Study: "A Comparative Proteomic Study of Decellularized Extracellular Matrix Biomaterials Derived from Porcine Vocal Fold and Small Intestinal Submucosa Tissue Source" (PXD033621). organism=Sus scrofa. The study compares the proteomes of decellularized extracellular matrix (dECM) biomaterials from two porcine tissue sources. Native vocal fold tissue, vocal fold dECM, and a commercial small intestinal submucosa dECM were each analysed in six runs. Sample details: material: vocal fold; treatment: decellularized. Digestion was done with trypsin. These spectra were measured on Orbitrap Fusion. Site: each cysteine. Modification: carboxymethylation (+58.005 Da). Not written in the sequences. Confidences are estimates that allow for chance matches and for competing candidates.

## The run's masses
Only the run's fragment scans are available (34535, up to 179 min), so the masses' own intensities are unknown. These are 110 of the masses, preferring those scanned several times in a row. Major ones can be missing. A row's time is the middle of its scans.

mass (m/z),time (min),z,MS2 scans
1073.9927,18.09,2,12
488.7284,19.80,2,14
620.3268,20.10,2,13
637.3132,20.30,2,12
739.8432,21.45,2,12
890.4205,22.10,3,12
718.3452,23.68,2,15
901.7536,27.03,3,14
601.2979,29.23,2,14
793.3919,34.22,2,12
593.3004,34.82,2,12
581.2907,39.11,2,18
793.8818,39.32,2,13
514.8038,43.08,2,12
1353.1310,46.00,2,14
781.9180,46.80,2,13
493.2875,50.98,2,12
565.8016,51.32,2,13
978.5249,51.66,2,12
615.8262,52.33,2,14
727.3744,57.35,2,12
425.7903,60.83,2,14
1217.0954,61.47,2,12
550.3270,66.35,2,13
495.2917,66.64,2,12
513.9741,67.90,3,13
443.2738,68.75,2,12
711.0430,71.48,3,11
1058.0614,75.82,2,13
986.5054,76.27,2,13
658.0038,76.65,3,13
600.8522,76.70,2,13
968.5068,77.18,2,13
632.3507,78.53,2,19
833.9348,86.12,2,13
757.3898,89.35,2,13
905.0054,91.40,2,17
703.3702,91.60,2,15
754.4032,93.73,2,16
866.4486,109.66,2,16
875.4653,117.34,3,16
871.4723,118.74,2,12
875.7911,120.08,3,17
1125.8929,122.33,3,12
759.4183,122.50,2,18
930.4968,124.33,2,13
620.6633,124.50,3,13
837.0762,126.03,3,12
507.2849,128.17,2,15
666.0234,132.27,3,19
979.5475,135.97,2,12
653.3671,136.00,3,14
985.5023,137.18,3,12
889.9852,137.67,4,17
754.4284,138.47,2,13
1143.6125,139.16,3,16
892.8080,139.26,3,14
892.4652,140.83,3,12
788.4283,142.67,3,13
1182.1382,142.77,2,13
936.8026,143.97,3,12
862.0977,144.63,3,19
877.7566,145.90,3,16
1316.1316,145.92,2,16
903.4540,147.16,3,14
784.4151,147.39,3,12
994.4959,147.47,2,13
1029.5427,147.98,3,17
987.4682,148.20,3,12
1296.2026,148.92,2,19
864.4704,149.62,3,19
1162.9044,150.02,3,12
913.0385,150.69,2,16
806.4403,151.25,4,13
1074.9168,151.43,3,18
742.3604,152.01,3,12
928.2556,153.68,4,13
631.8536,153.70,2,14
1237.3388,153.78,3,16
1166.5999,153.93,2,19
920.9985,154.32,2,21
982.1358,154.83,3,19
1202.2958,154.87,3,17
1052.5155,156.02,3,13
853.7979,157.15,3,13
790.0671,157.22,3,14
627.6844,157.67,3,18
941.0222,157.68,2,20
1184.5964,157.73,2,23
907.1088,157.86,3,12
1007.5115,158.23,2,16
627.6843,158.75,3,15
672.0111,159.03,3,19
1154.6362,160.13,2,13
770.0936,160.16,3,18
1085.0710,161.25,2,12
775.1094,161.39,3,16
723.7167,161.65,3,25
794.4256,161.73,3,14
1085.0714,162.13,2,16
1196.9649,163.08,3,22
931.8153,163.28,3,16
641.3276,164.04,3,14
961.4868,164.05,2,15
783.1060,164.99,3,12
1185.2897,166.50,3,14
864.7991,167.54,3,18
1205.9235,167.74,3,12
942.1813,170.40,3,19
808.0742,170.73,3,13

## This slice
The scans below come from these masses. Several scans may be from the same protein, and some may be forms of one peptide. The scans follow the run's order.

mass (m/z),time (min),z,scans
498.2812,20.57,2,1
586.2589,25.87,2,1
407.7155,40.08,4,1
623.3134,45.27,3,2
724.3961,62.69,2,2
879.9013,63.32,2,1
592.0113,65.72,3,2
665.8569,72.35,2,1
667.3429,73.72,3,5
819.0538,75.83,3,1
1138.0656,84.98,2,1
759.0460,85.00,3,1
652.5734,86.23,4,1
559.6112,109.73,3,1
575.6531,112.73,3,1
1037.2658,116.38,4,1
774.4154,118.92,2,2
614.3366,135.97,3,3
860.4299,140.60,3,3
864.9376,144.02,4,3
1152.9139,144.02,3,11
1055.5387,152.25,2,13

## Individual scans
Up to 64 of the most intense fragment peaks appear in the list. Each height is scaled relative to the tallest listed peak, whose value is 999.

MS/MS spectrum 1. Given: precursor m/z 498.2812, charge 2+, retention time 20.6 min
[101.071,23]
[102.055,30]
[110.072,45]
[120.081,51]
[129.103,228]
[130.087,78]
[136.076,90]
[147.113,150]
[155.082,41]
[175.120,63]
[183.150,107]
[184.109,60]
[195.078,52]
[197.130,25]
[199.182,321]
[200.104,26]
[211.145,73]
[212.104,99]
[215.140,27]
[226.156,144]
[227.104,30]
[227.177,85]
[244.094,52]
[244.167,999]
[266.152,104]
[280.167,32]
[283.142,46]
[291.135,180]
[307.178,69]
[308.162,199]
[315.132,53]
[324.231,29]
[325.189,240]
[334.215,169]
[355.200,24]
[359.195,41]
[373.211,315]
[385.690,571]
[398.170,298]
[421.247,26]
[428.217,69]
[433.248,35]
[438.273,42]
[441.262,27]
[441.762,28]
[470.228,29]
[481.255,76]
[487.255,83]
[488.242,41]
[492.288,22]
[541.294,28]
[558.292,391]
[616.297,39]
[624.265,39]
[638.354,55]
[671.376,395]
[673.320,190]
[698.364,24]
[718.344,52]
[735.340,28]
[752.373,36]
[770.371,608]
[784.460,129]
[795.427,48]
Peptide: NPIIAQDPK
Estimated confidence: 99%
Close rivals: nothing close
From: Titin (A0A480SN35)
Interpreted peaks:
147.113: y1
244.167: y2
359.195: y3
487.255: y4
558.292: y5
671.376: y6
784.460: y7
441.262: y8^2+
212.104: b2
325.189: b3
438.273: b4
129.103: y1-H2O
130.087: y1-NH3
226.156: y2-H2O
470.228: y4-NH3
195.078: b2-NH3
307.178: b3-H2O
308.162: b3-NH3
421.247: b4-NH3
492.288: b5-NH3
184.109: a2
183.150: int. PI-CO
199.182: int. II-CO
200.104: int. AQ
211.145: int. PI
227.177: int. II
244.094: int. QD
315.132: int. AQD
324.231: int. PII
428.217: int. IAQD
638.354: int. PIIAQD
101.071: immonium Q
441.762: y8^2+ iso1

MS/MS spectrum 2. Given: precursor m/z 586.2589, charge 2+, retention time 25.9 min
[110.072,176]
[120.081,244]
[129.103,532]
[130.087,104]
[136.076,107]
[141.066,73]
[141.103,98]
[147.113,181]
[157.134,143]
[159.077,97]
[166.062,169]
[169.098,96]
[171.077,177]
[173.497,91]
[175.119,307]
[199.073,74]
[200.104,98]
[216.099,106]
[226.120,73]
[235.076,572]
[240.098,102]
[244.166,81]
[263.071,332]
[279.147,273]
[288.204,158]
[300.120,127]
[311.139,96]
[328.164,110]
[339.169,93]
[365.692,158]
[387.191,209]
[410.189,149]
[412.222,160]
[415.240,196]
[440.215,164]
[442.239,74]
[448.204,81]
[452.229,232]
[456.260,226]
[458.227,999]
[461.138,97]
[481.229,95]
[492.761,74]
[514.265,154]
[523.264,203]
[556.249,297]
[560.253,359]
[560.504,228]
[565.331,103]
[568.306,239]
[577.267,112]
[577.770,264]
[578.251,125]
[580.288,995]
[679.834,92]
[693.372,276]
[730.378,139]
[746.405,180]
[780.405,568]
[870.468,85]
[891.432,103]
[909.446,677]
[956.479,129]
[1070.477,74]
Peptide: TCESLGAGGYR
Estimated confidence: 99%
Close rivals: nothing close
From: Basement membrane-specific heparan sulfate proteoglycan core protein (A0A481BCW8)
Interpreted peaks:
175.119: y1
452.229: y4
523.264: y5
580.288: y6
693.372: y7
780.405: y8
909.446: y9
263.071: b2
891.432: y9-H2O
461.138: b4-H2O
235.076: a2
387.191: int. ESLG
136.076: immonium Y

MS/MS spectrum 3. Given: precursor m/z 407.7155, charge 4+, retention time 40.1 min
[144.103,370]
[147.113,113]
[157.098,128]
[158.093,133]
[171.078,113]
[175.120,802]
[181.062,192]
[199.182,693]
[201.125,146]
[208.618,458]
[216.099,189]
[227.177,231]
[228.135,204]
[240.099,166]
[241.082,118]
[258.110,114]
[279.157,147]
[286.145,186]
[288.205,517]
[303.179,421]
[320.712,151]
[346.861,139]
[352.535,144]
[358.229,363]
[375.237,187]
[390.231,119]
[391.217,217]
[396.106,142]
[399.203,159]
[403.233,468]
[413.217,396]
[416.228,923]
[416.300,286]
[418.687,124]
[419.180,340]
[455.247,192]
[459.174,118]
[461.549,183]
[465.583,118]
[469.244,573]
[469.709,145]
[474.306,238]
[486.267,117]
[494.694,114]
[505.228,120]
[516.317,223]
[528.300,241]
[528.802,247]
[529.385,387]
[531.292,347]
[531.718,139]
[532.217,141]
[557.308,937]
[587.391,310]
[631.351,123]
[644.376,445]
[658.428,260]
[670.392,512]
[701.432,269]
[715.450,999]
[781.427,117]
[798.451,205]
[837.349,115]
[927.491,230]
Peptide: KAM[Oxidation]PEPQDGELKIR
Estimated confidence: 95%
Close rivals: nothing close
From: Vesicle amine transport 1 like (VAT1L, A0A8D1JVW5)
Interpreted peaks:
175.120: y1
288.205: y2
416.300: y3
529.385: y4
658.428: y5
715.450: y6
358.229: y6^2+
528.300: y9^2+
352.535: y9^3+
158.093: y1-NH3
320.712: y5-H2O^2+
528.802: y9^2+ iso1

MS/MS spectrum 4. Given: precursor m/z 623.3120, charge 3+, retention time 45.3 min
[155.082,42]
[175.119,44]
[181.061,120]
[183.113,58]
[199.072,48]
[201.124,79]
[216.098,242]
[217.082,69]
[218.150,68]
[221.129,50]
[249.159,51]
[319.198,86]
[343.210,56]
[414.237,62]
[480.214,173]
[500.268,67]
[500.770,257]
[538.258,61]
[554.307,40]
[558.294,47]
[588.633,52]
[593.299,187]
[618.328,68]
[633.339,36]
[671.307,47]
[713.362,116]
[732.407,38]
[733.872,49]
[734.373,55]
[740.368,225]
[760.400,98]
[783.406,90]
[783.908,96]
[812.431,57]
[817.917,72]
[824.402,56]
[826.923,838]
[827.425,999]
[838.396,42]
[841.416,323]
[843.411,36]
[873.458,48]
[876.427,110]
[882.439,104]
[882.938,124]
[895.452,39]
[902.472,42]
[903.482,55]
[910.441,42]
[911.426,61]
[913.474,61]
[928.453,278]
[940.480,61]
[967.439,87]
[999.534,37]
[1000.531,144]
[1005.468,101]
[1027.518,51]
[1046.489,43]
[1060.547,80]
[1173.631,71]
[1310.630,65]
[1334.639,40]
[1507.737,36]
Peptide: SQSVRPGTDVTFICTAK
Estimated confidence: 99%
Close rivals: nothing close
From: Basement membrane-specific heparan sulfate proteoglycan core protein (A0A481BCW8)
Interpreted peaks:
218.150: y2
319.198: y3
480.214: y4
593.299: y5
740.368: y6
841.416: y7
940.480: y8
1310.630: y12
733.872: y13^2+
783.406: y14^2+
826.923: y15^2+
216.098: b2
928.453: b9
1027.518: b10
201.124: y2-NH3
817.917: y15-H2O^2+
882.439: y16-NH3^2+
199.072: b2-NH3
910.441: b9-H2O
911.426: b9-NH3
155.082: int. PG
217.082: int. TD
343.210: int. SVR
734.373: y13^2+ iso1
783.908: y14^2+ iso1
827.425: y15^2+ iso1
882.938: y16-NH3^2+ iso1

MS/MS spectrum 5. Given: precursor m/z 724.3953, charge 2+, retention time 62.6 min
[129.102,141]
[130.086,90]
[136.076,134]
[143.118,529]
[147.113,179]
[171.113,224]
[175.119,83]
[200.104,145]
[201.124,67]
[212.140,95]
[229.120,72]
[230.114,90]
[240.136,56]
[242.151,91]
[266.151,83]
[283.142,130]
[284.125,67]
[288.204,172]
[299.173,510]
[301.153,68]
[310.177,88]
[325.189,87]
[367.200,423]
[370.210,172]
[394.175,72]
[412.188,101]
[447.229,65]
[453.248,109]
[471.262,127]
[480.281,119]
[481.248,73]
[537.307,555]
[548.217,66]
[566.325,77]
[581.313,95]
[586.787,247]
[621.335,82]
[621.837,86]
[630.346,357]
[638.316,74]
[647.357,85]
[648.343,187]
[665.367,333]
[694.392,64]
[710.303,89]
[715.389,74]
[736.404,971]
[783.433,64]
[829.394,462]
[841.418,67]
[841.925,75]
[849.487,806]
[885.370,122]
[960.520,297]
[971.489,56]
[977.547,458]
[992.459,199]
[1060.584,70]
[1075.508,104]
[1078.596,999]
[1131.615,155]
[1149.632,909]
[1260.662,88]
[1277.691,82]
Peptide: GLQATQLAQGLGYK
Estimated confidence: 99%
Close rivals: nothing close
From: Rhodanese domain-containing protein (A0A8D0NGJ4)
Interpreted peaks:
147.113: y1
310.177: y2
367.200: y3
480.281: y4
537.307: y5
665.367: y6
736.404: y7
849.487: y8
977.547: y9
1078.596: y10
1149.632: y11
1277.691: y12
171.113: b2
299.173: b3
370.210: b4
471.262: b5
783.433: b8
129.102: y1-H2O
130.086: y1-NH3
648.343: y6-NH3
960.520: y9-NH3
1060.584: y10-H2O
1131.615: y11-H2O
1260.662: y12-NH3
630.346: y12-H2O^2+
453.248: b5-H2O
581.313: b6-H2O
694.392: b7-H2O
143.118: a2
200.104: int. QA
230.114: int. TQ
242.151: int. LQ
283.142: int. QAT-H2O
301.153: int. QAT
136.076: immonium Y

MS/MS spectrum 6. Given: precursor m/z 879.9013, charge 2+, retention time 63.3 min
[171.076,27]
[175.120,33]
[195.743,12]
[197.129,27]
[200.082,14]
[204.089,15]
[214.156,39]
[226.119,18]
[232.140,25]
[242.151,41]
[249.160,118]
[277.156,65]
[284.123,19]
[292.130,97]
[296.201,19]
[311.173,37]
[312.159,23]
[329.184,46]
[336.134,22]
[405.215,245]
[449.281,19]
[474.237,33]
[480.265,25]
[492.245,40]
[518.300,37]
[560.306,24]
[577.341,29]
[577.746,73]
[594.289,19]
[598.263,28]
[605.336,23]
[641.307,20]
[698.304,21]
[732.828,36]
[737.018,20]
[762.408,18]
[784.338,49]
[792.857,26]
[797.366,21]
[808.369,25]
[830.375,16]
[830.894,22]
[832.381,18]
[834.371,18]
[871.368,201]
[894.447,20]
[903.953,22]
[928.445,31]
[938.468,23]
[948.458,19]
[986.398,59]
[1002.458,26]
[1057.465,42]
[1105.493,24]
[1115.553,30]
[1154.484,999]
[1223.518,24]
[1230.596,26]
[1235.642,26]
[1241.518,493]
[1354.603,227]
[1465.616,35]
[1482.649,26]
Peptide: LYQLSPADSGEYVCR
Estimated confidence: 99%
Close rivals: nothing close
From: Basement membrane-specific heparan sulfate proteoglycan core protein (A0A481BCW8)
Interpreted peaks:
175.120: y1
336.134: y2
598.263: y4
784.338: y6
871.368: y7
986.398: y8
1154.484: y10
577.746: y10^2+
1241.518: y11
1354.603: y12
1482.649: y13
277.156: b2
405.215: b3
518.300: b4
605.336: b5
1223.518: y11-H2O
1465.616: y13-NH3
732.828: y13-H2O^2+
249.160: a2
577.341: a5
214.156: int. QL-CO
242.151: int. QL
284.123: int. PAD
292.130: int. YQ
311.173: int. QLS-H2O
329.184: int. QLS
492.245: int. YQLS

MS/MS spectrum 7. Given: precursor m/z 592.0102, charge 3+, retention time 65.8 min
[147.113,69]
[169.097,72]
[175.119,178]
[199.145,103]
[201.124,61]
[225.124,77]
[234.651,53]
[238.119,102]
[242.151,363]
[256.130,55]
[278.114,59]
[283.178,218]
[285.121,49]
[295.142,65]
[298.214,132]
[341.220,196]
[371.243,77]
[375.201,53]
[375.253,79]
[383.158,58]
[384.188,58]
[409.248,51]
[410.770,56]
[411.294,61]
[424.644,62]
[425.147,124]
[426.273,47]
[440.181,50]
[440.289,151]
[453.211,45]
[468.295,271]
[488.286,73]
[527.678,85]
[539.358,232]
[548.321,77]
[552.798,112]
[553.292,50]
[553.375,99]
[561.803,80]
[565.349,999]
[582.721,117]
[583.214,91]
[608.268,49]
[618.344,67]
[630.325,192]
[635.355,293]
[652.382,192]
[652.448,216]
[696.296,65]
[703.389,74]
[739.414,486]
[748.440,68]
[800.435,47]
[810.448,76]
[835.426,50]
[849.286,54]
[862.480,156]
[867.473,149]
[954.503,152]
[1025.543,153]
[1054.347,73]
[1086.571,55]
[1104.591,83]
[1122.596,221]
Peptide: IQVVVLPASGASSPPPVR
Estimated confidence: 99%
Close rivals: nothing close
From: Basement membrane-specific heparan sulfate proteoglycan core protein (A0A481BCW8)
Interpreted peaks:
175.119: y1
371.243: y3
468.295: y4
234.651: y4^2+
565.349: y5
283.178: y5^2+
652.382: y6
739.414: y7
810.448: y8
867.473: y9
954.503: y10
1025.543: y11
1122.596: y12
561.803: y12^2+
618.344: y13^2+
242.151: b2
341.220: b3
440.289: b4
539.358: b5
652.448: b6
548.321: y5-NH3
635.355: y6-NH3
1104.591: y12-H2O
552.798: y12-H2O^2+
553.292: y12-NH3^2+
225.124: b2-NH3
169.097: int. PA
199.145: int. VV
238.119: int. PAS-H2O
256.130: int. PAS
298.214: int. VVV
384.188: int. PASGA
426.273: int. QVVV

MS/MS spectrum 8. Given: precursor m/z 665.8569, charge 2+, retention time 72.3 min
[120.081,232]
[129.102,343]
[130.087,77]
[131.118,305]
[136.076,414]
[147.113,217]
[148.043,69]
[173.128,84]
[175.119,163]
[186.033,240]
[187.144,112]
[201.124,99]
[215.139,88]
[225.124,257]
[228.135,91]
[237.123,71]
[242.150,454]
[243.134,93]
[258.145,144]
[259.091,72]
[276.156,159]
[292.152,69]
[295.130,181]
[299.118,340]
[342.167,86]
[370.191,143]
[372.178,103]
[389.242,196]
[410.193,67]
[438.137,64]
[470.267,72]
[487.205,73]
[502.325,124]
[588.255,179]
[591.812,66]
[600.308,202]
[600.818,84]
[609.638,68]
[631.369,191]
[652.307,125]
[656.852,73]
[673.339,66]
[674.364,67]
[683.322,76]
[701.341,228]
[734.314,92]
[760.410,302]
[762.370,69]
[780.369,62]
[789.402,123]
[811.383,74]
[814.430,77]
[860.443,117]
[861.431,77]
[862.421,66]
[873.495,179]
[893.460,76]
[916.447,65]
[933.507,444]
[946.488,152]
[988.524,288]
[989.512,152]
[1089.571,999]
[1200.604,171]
Peptide: LQTDIEEIIEK
Estimated confidence: 99%
Close rivals: nothing close
From: Basement membrane-specific heparan sulfate proteoglycan core protein (LAMA1, A0A8D0NM36)
Interpreted peaks:
147.113: y1
276.156: y2
389.242: y3
502.325: y4
631.369: y5
760.410: y6
873.495: y7
988.524: y8
1089.571: y9
242.150: b2
129.102: y1-H2O
130.087: y1-NH3
258.145: y2-H2O
1200.604: y10-NH3
600.308: y10-H2O^2+
225.124: b2-NH3
683.322: b6-NH3
811.383: b7-H2O
656.852: parent-H2O^2+
215.139: int. IE-CO
243.134: int. IE
259.091: int. EE
372.178: int. IEE
487.205: int. DIEE

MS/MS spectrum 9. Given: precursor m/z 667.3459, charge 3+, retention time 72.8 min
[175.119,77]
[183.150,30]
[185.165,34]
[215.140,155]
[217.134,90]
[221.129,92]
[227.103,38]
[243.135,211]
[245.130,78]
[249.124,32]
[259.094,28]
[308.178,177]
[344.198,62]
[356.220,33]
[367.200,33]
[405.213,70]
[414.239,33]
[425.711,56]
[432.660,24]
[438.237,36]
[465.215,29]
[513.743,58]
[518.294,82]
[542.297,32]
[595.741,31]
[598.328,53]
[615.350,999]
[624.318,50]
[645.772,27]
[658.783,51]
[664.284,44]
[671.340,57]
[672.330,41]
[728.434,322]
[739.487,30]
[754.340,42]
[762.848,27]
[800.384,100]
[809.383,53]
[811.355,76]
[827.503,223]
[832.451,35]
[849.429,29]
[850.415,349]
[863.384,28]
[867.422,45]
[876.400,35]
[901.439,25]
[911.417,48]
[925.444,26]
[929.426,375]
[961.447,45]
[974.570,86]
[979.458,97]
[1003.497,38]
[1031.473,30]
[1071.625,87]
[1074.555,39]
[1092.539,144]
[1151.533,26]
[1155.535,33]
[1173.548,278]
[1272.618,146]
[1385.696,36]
Peptide: KGEVQEEEPFVLPLTER
Estimated confidence: 99%
Close rivals: nothing close
From: Titin (A0A480SN35)
Interpreted peaks:
175.119: y1
405.213: y3
518.294: y4
615.350: y5
308.178: y5^2+
728.434: y6
827.503: y7
974.570: y8
1071.625: y9
414.239: b4
542.297: b5
671.340: b6
800.384: b7
929.426: b8
465.215: b8^2+
513.743: b9^2+
1173.548: b10
1272.618: b11
1385.696: b12
598.328: y5-NH3
911.417: b8-H2O
1155.535: b10-H2O
215.140: int. LT
217.134: int. PF-CO
227.103: int. EP
245.130: int. PF
259.094: int. EE
344.198: int. PFV
Probably mixed in: LEIEPEWAYGK/2 at m/z 667.83, with b2 243.135, b3 356.220, y3 367.200, y4 438.237, y5 624.318, y7 850.415, y8 979.458, y9 1092.539

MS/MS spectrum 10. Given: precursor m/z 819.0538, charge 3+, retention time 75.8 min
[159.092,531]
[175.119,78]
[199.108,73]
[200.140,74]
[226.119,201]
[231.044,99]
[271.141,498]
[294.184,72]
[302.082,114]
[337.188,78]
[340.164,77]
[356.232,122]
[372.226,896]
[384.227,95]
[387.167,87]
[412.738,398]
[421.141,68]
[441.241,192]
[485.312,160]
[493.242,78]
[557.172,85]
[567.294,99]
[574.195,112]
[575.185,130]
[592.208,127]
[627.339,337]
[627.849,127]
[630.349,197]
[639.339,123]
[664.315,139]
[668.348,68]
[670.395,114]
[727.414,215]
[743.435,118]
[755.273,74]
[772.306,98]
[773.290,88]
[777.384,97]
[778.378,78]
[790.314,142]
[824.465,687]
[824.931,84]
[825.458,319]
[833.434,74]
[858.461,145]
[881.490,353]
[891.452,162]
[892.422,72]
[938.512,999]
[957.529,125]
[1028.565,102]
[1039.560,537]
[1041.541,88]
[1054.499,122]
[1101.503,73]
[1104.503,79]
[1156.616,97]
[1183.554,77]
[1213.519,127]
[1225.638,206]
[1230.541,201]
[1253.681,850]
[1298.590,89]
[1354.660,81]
Peptide: CSATGNPTPTLEWTGGPGGQLPQK
Estimated confidence: 99%
Close rivals: nothing close
From: Basement membrane-specific heparan sulfate proteoglycan core protein (A0A481BCW8)
Interpreted peaks:
372.226: y3
485.312: y4
670.395: y6
727.414: y7
824.465: y8
412.738: y8^2+
881.490: y9
938.512: y10
1039.560: y11
1225.638: y12
833.434: y16^2+
421.141: b4
592.208: b6
790.314: b8
1101.503: b11
1230.541: b12
824.931: y16-NH3^2+
231.044: b2-H2O
302.082: b3-H2O
574.195: b6-H2O
575.185: b6-NH3
772.306: b8-H2O
773.290: b8-NH3
1213.519: b12-NH3
199.108: int. PT
226.119: int. PQ
340.164: int. PGGQ
441.241: int. PTLE
639.339: int. PTPTLE
159.092: immonium W
Probably mixed in: GVNLPGAAVDLPAVSEK/2 at m/z 818.95, with b3 271.141, b4 384.227, y6 630.349, y7 743.435, y8 858.461, y9 957.529, y10 1028.565, y13 1253.681

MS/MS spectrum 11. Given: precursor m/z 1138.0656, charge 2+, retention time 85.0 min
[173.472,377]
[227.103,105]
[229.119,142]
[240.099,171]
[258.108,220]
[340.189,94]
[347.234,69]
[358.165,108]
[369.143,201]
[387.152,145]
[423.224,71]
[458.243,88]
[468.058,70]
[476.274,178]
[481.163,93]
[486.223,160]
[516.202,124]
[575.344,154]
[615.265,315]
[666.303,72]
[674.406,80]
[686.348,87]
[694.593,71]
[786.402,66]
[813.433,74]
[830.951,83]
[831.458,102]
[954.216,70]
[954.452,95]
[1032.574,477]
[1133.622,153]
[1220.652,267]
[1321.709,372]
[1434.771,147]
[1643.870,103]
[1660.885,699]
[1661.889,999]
Peptide: VEEQEPELTSTPNFVVEVTK
Estimated confidence: 99%
Close rivals: nothing close
From: Complement component 1 Q subcomponent-binding protein, mitochondrial (C1QBP, A0A0D5BWD2)
Interpreted peaks:
347.234: y3
476.274: y4
575.344: y5
674.406: y6
1032.574: y9
1133.622: y10
1220.652: y11
1321.709: y12
1434.771: y13
1660.885: y15
830.951: y15^2+
229.119: b2
358.165: b3
486.223: b4
615.265: b5
954.452: b8
1643.870: y15-NH3
227.103: int. EP
240.099: int. EQ-H2O
258.108: int. EQ
340.189: int. PEL
369.143: int. EEQ-H2O
387.152: int. EEQ
458.243: int. PNFV
831.458: y15^2+ iso1
1661.889: y15 iso1

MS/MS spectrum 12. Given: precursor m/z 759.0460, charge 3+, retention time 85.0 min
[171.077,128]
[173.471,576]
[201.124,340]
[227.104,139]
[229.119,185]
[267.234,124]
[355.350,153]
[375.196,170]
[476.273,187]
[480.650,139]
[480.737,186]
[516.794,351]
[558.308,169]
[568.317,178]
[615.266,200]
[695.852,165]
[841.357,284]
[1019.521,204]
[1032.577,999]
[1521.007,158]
The same neutral mass as scan 11, in a different charge state and at about the same time. Recurring here: scan 11's b2, b5, y4 and y9.
Peptide: VEEQEPELTSTPNFVVEVTK
Estimated confidence: 90%
Close rivals: nothing close
From: Complement component 1 Q subcomponent-binding protein, mitochondrial (C1QBP, A0A0D5BWD2)
Interpreted peaks:
476.273: y4
1032.577: y9
516.794: y9^2+
229.119: b2
615.266: b5
841.357: b7
558.308: y5-NH3
201.124: a2
227.104: int. EP

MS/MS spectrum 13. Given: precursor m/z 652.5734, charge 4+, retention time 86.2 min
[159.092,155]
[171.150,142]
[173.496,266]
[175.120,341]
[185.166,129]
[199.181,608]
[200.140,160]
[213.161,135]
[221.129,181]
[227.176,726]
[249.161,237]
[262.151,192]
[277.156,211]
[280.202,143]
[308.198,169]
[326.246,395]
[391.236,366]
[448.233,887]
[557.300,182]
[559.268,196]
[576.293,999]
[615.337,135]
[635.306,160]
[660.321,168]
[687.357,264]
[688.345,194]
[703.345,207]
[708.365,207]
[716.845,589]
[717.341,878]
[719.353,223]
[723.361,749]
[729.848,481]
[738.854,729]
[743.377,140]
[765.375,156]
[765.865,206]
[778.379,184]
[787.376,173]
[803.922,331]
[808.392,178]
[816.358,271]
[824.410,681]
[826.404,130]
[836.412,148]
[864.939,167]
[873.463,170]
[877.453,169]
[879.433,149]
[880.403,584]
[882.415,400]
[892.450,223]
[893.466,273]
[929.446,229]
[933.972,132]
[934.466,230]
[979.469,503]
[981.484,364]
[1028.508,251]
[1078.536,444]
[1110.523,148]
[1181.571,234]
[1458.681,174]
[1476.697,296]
Peptide: AGETVHLQCLAHGTPPLTFQWSR
Estimated confidence: 99%
Close rivals: nothing close
From: Basement membrane-specific heparan sulfate proteoglycan core protein (A0A481BCW8)
Interpreted peaks:
175.120: y1
262.151: y2
448.233: y3
576.293: y4
723.361: y5
824.410: y6
708.365: b7
1110.523: b10
1181.571: b11
1476.697: b14
738.854: b14^2+
787.376: b15^2+
892.450: b17^2+
559.268: y4-NH3
557.300: y9-H2O^2+
1458.681: b14-H2O
729.848: b14-H2O^2+
778.379: b15-H2O^2+
933.972: b18-H2O^2+
934.466: b18-NH3^2+
308.198: int. PPL
159.092: immonium W

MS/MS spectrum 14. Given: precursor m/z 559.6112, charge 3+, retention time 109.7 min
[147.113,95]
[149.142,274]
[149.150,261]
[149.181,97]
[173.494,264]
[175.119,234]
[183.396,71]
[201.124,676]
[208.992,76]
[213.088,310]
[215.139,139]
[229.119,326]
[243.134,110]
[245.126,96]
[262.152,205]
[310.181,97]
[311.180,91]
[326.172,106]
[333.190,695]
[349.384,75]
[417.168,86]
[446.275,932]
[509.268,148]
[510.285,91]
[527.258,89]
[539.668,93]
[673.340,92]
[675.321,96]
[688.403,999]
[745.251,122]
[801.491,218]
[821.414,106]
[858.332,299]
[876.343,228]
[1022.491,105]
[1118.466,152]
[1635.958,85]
Peptide: GAGTDEACLIEILASR
Estimated confidence: 90%
Close rivals: nothing close
From: Annexin (A0A480XZU6)
Interpreted peaks:
175.119: y1
262.152: y2
333.190: y3
446.275: y4
688.403: y6
801.491: y7
876.343: b9
1118.466: b11
245.126: y2-NH3
745.251: b8-H2O
858.332: b9-H2O
215.139: int. IE-CO
243.134: int. IE

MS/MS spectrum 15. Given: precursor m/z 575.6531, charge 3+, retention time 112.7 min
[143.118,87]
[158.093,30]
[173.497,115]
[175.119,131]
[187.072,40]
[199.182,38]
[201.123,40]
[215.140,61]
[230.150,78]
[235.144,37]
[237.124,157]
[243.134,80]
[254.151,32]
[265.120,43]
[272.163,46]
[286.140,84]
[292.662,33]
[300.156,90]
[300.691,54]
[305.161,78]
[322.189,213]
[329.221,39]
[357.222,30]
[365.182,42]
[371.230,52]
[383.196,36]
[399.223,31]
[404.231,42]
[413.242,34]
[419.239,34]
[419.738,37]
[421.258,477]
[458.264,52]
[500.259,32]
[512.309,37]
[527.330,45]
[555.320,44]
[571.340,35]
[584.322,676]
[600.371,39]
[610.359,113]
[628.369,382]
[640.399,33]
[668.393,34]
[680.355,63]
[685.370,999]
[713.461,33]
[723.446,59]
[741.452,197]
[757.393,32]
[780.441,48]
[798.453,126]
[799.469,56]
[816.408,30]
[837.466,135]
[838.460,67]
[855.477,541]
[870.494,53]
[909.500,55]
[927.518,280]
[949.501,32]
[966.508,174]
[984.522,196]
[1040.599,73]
Peptide: TKVEGLLEGLTYVFR
Estimated confidence: 90%
Close rivals: nothing close
From: Titin (A0A480SN35)
Interpreted peaks:
175.119: y1
322.189: y2
421.258: y3
584.322: y4
292.662: y4^2+
685.370: y5
798.453: y6
855.477: y7
984.522: y8
230.150: b2
329.221: b3
458.264: b4
628.369: b6
741.452: b7
371.230: b7^2+
870.494: b8
927.518: b9
1040.599: b10
158.093: y1-NH3
305.161: y2-NH3
404.231: y3-NH3
780.441: y6-H2O
837.466: y7-H2O
838.460: y7-NH3
419.239: y7-H2O^2+
966.508: y8-H2O
610.359: b6-H2O
723.446: b7-H2O
909.500: b9-H2O
600.371: a6
713.461: a7
187.072: int. EG
215.140: int. LT
237.124: int. TY-CO
243.134: int. LE
254.151: int. GLT-H2O
265.120: int. TY
272.163: int. GLT
286.140: int. VEG
300.156: int. EGL
399.223: int. VEGL
413.242: int. EGLL
419.738: y7-H2O^2+ iso1

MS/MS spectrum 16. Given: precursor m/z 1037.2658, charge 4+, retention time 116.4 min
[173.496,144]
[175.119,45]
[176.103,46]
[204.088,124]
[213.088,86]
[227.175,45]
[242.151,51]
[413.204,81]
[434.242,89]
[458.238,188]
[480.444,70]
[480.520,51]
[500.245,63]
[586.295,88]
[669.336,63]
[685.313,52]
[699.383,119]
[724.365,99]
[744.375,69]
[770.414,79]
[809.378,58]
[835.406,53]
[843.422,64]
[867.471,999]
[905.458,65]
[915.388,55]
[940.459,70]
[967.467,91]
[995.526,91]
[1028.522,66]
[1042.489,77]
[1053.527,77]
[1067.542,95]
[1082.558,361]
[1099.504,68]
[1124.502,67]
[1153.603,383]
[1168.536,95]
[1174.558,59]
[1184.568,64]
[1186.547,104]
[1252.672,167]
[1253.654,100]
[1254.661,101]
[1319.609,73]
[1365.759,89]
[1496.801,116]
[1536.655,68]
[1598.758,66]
Peptide: YSLSYTAGAQGSPLSDPDVQITGNNIMLVASQPALQGPER
Estimated confidence: 90%
Close rivals: nothing close
From: Basement membrane-specific heparan sulfate proteoglycan core protein (A0A481BCW8)
Interpreted peaks:
175.119: y1
458.238: y4
586.295: y5
699.383: y6
770.414: y7
867.471: y8
434.242: y8^2+
995.526: y9
1082.558: y10
1153.603: y11
1252.672: y12
1365.759: y13
1496.801: y14
1042.489: b10
1099.504: b11
1186.547: b12
1598.758: b16
1168.536: b12-H2O
213.088: int. DP
242.151: int. QI
413.204: int. PLSD

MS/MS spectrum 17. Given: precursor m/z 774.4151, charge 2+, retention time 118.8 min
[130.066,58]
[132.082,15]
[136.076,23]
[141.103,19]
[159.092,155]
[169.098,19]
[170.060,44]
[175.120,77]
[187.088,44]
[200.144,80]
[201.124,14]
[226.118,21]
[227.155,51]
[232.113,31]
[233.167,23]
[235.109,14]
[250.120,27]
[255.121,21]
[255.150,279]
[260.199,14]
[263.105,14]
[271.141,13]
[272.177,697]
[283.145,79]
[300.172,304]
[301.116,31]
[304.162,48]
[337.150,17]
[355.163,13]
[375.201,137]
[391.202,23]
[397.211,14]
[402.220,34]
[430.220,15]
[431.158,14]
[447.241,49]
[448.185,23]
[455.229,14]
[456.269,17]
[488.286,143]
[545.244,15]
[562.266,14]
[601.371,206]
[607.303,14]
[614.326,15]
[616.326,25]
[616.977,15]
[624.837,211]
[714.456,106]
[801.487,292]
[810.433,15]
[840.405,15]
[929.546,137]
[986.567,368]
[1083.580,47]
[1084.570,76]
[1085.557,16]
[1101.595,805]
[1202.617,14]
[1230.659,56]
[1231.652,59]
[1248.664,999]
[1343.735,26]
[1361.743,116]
Peptide: WLFN[Deamidated]GQSLLLAER
Estimated confidence: 99%
Close rivals: nothing close
From: Ig-like domain-containing protein (CEACAM1, A0A8D0QQD0)
Interpreted peaks:
175.120: y1
304.162: y2
375.201: y3
488.286: y4
601.371: y5
714.456: y6
801.487: y7
929.546: y8
986.567: y9
1101.595: y10
1248.664: y11
624.837: y11^2+
1361.743: y12
300.172: b2
447.241: b3
562.266: b4
456.269: y8-H2O^2+
1083.580: y10-H2O
1084.570: y10-NH3
1230.659: y11-H2O
616.326: y11-NH3^2+
1343.735: y12-H2O
545.244: b4-NH3
272.177: a2
201.124: int. SL
235.109: int. FN[Deamidated]-CO
263.105: int. FN[Deamidated]
301.116: int. N[Deamidated]GQ
448.185: int. FN[Deamidated]GQ
159.092: immonium W
1231.652: y11-H2O iso1

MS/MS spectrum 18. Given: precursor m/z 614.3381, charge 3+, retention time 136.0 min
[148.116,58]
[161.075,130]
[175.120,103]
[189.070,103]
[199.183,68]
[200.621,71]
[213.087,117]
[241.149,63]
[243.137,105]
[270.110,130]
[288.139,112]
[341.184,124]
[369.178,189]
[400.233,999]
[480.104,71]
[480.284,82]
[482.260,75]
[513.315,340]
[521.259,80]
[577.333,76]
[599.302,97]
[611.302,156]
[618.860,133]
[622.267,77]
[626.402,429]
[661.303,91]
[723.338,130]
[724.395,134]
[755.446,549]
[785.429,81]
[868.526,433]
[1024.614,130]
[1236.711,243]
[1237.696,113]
Peptide: GMVFGIPDGVLELIPQR
Estimated confidence: 99%
Close rivals: nothing close
From: Basement membrane-specific heparan sulfate proteoglycan core protein (A0A481BCW8)
Interpreted peaks:
175.120: y1
400.233: y3
200.621: y3^2+
513.315: y4
626.402: y5
755.446: y6
868.526: y7
1024.614: y9
1236.711: y11
618.860: y11^2+
189.070: b2
288.139: b3
161.075: a2
213.087: int. PD
243.137: int. LE
270.110: int. PDG
369.178: int. PDGV
611.302: int. PDGVLE

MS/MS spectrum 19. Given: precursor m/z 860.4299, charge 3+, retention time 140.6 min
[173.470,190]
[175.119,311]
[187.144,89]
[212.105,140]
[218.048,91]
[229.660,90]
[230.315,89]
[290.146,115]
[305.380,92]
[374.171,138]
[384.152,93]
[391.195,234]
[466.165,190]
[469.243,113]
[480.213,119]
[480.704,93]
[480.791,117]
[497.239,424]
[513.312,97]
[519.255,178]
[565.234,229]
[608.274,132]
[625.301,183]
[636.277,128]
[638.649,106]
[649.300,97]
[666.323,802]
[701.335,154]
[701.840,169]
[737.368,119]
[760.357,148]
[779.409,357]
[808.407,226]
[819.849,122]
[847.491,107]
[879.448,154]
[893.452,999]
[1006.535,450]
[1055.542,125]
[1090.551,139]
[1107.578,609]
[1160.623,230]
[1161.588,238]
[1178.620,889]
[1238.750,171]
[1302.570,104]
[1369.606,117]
Peptide: DGPNIQTSFLDNVATLNIFQTDR
Estimated confidence: 99%
Close rivals: nothing close
From: Titin (A0A480SN35)
Interpreted peaks:
175.119: y1
290.146: y2
391.195: y3
519.255: y4
666.323: y5
779.409: y6
893.452: y7
1006.535: y8
1107.578: y9
1178.620: y10
384.152: b4
497.239: b5
625.301: b6
374.171: y3-NH3
649.300: y5-NH3
1090.551: y9-NH3
1160.623: y10-H2O
1161.588: y10-NH3
480.213: b5-NH3
608.274: b6-NH3
469.243: a5
212.105: int. PN

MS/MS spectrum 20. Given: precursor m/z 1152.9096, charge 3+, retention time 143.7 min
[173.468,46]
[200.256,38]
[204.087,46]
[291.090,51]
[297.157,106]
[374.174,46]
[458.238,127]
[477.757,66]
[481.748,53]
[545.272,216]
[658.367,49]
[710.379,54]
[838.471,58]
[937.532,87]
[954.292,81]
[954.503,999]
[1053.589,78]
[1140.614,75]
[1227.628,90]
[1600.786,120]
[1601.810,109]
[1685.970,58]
Peptide: AATAPLLEAVDNLSAFASNPEFSSVPAQISPEGR
Estimated confidence: 90%
Close rivals: nothing close
From: Talin 1 (TLN1, A0A8D0MJU2)
Interpreted peaks:
458.238: y4
545.272: y5
658.367: y6
954.503: y9
477.757: y9^2+
1053.589: y10
1140.614: y11
1227.628: y12
1600.786: y15
838.471: b9
937.532: b10
297.157: b4-H2O
374.174: int. PEF

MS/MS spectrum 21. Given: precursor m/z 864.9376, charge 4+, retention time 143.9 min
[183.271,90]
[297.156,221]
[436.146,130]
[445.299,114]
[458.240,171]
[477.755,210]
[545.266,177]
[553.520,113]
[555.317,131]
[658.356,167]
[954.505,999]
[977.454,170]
The same neutral mass as scan 20, in a different charge state and at about the same time. Shared peaks include that scan's y4, y5, y6, y9 and y9^2+.
Peptide: AATAPLLEAVDNLSAFASNPEFSSVPAQISPEGR
Estimated confidence: 60%
Close rivals: something unlisted - 40%
From: Talin 1 (TLN1, A0A8D0MJU2), if the peptide is right
Interpreted peaks:
458.240: y4
545.266: y5
658.356: y6
954.505: y9
477.755: y9^2+
297.156: b4-H2O

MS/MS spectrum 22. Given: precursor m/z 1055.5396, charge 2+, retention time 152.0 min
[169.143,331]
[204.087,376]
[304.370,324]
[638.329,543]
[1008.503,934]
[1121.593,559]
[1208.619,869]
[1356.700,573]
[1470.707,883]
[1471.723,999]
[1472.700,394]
Peptide: no peptide assigned

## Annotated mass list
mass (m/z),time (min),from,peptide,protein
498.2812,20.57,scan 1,NPIIAQDPK,Titin (A0A480SN35)
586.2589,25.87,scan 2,TCESLGAGGYR,Basement membrane-specific heparan sulfate proteoglycan core protein (A0A481BCW8)
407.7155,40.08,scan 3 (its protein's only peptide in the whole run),KAM[Oxidation]PEPQDGELKIR,VAT1L (rests on one peptide)
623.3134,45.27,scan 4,SQSVRPGTDVTFICTAK,Basement membrane-specific heparan sulfate proteoglycan core protein (A0A481BCW8)
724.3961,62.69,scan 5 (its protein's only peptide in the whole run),GLQATQLAQGLGYK,Rhodanese domain-containing protein (A0A8D0NGJ4) (rests on one peptide)
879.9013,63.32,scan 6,LYQLSPADSGEYVCR,Basement membrane-specific heparan sulfate proteoglycan core protein (A0A481BCW8)
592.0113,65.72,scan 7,IQVVVLPASGASSPPPVR,Basement membrane-specific heparan sulfate proteoglycan core protein (A0A481BCW8)
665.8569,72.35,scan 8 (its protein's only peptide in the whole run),LQTDIEEIIEK,LAMA1 (rests on one peptide)
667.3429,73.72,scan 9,KGEVQEEEPFVLPLTER,Titin (A0A480SN35)
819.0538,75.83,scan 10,CSATGNPTPTLEWTGGPGGQLPQK,Basement membrane-specific heparan sulfate proteoglycan core protein (A0A481BCW8)
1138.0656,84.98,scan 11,VEEQEPELTSTPNFVVEVTK,C1QBP
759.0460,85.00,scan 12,VEEQEPELTSTPNFVVEVTK,C1QBP
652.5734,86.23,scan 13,AGETVHLQCLAHGTPPLTFQWSR,Basement membrane-specific heparan sulfate proteoglycan core protein (A0A481BCW8)
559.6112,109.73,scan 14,GAGTDEACLIEILASR,Annexin (A0A480XZU6)
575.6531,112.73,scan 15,TKVEGLLEGLTYVFR,Titin (A0A480SN35)
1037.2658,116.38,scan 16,YSLSYTAGAQGSPLSDPDVQITGNNIMLVASQPALQGPER,Basement membrane-specific heparan sulfate proteoglycan core protein (A0A481BCW8)
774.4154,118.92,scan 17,WLFN[Deamidated]GQSLLLAER,CEACAM1
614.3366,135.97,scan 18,GMVFGIPDGVLELIPQR,Basement membrane-specific heparan sulfate proteoglycan core protein (A0A481BCW8)
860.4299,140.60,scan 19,DGPNIQTSFLDNVATLNIFQTDR,Titin (A0A480SN35)
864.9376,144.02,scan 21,AATAPLLEAVDNLSAFASNPEFSSVPAQISPEGR (uncertain),"TLN1, if the peptide is right"
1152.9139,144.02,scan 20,AATAPLLEAVDNLSAFASNPEFSSVPAQISPEGR,TLN1
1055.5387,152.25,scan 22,no label,-

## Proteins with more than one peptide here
- Scans 1, 9, 15 and 19: 4 peptides of Titin (A0A480SN35). These scans cover residues 3566-3588, 9344-9352, 9512-9528 and 9736-9750 of its 28113 residues.
- Scans 2, 4, 6, 7, 10, 13, 16 and 18: 8 peptides of Basement membrane-specific heparan sulfate proteoglycan core protein (A0A481BCW8). These scans cover residues 489-505, 1421-1460, 1631-1641, 1784-1800, 1891-1914, 2042-2059, 2793-2807 and 3324-3346 of its 4403 residues.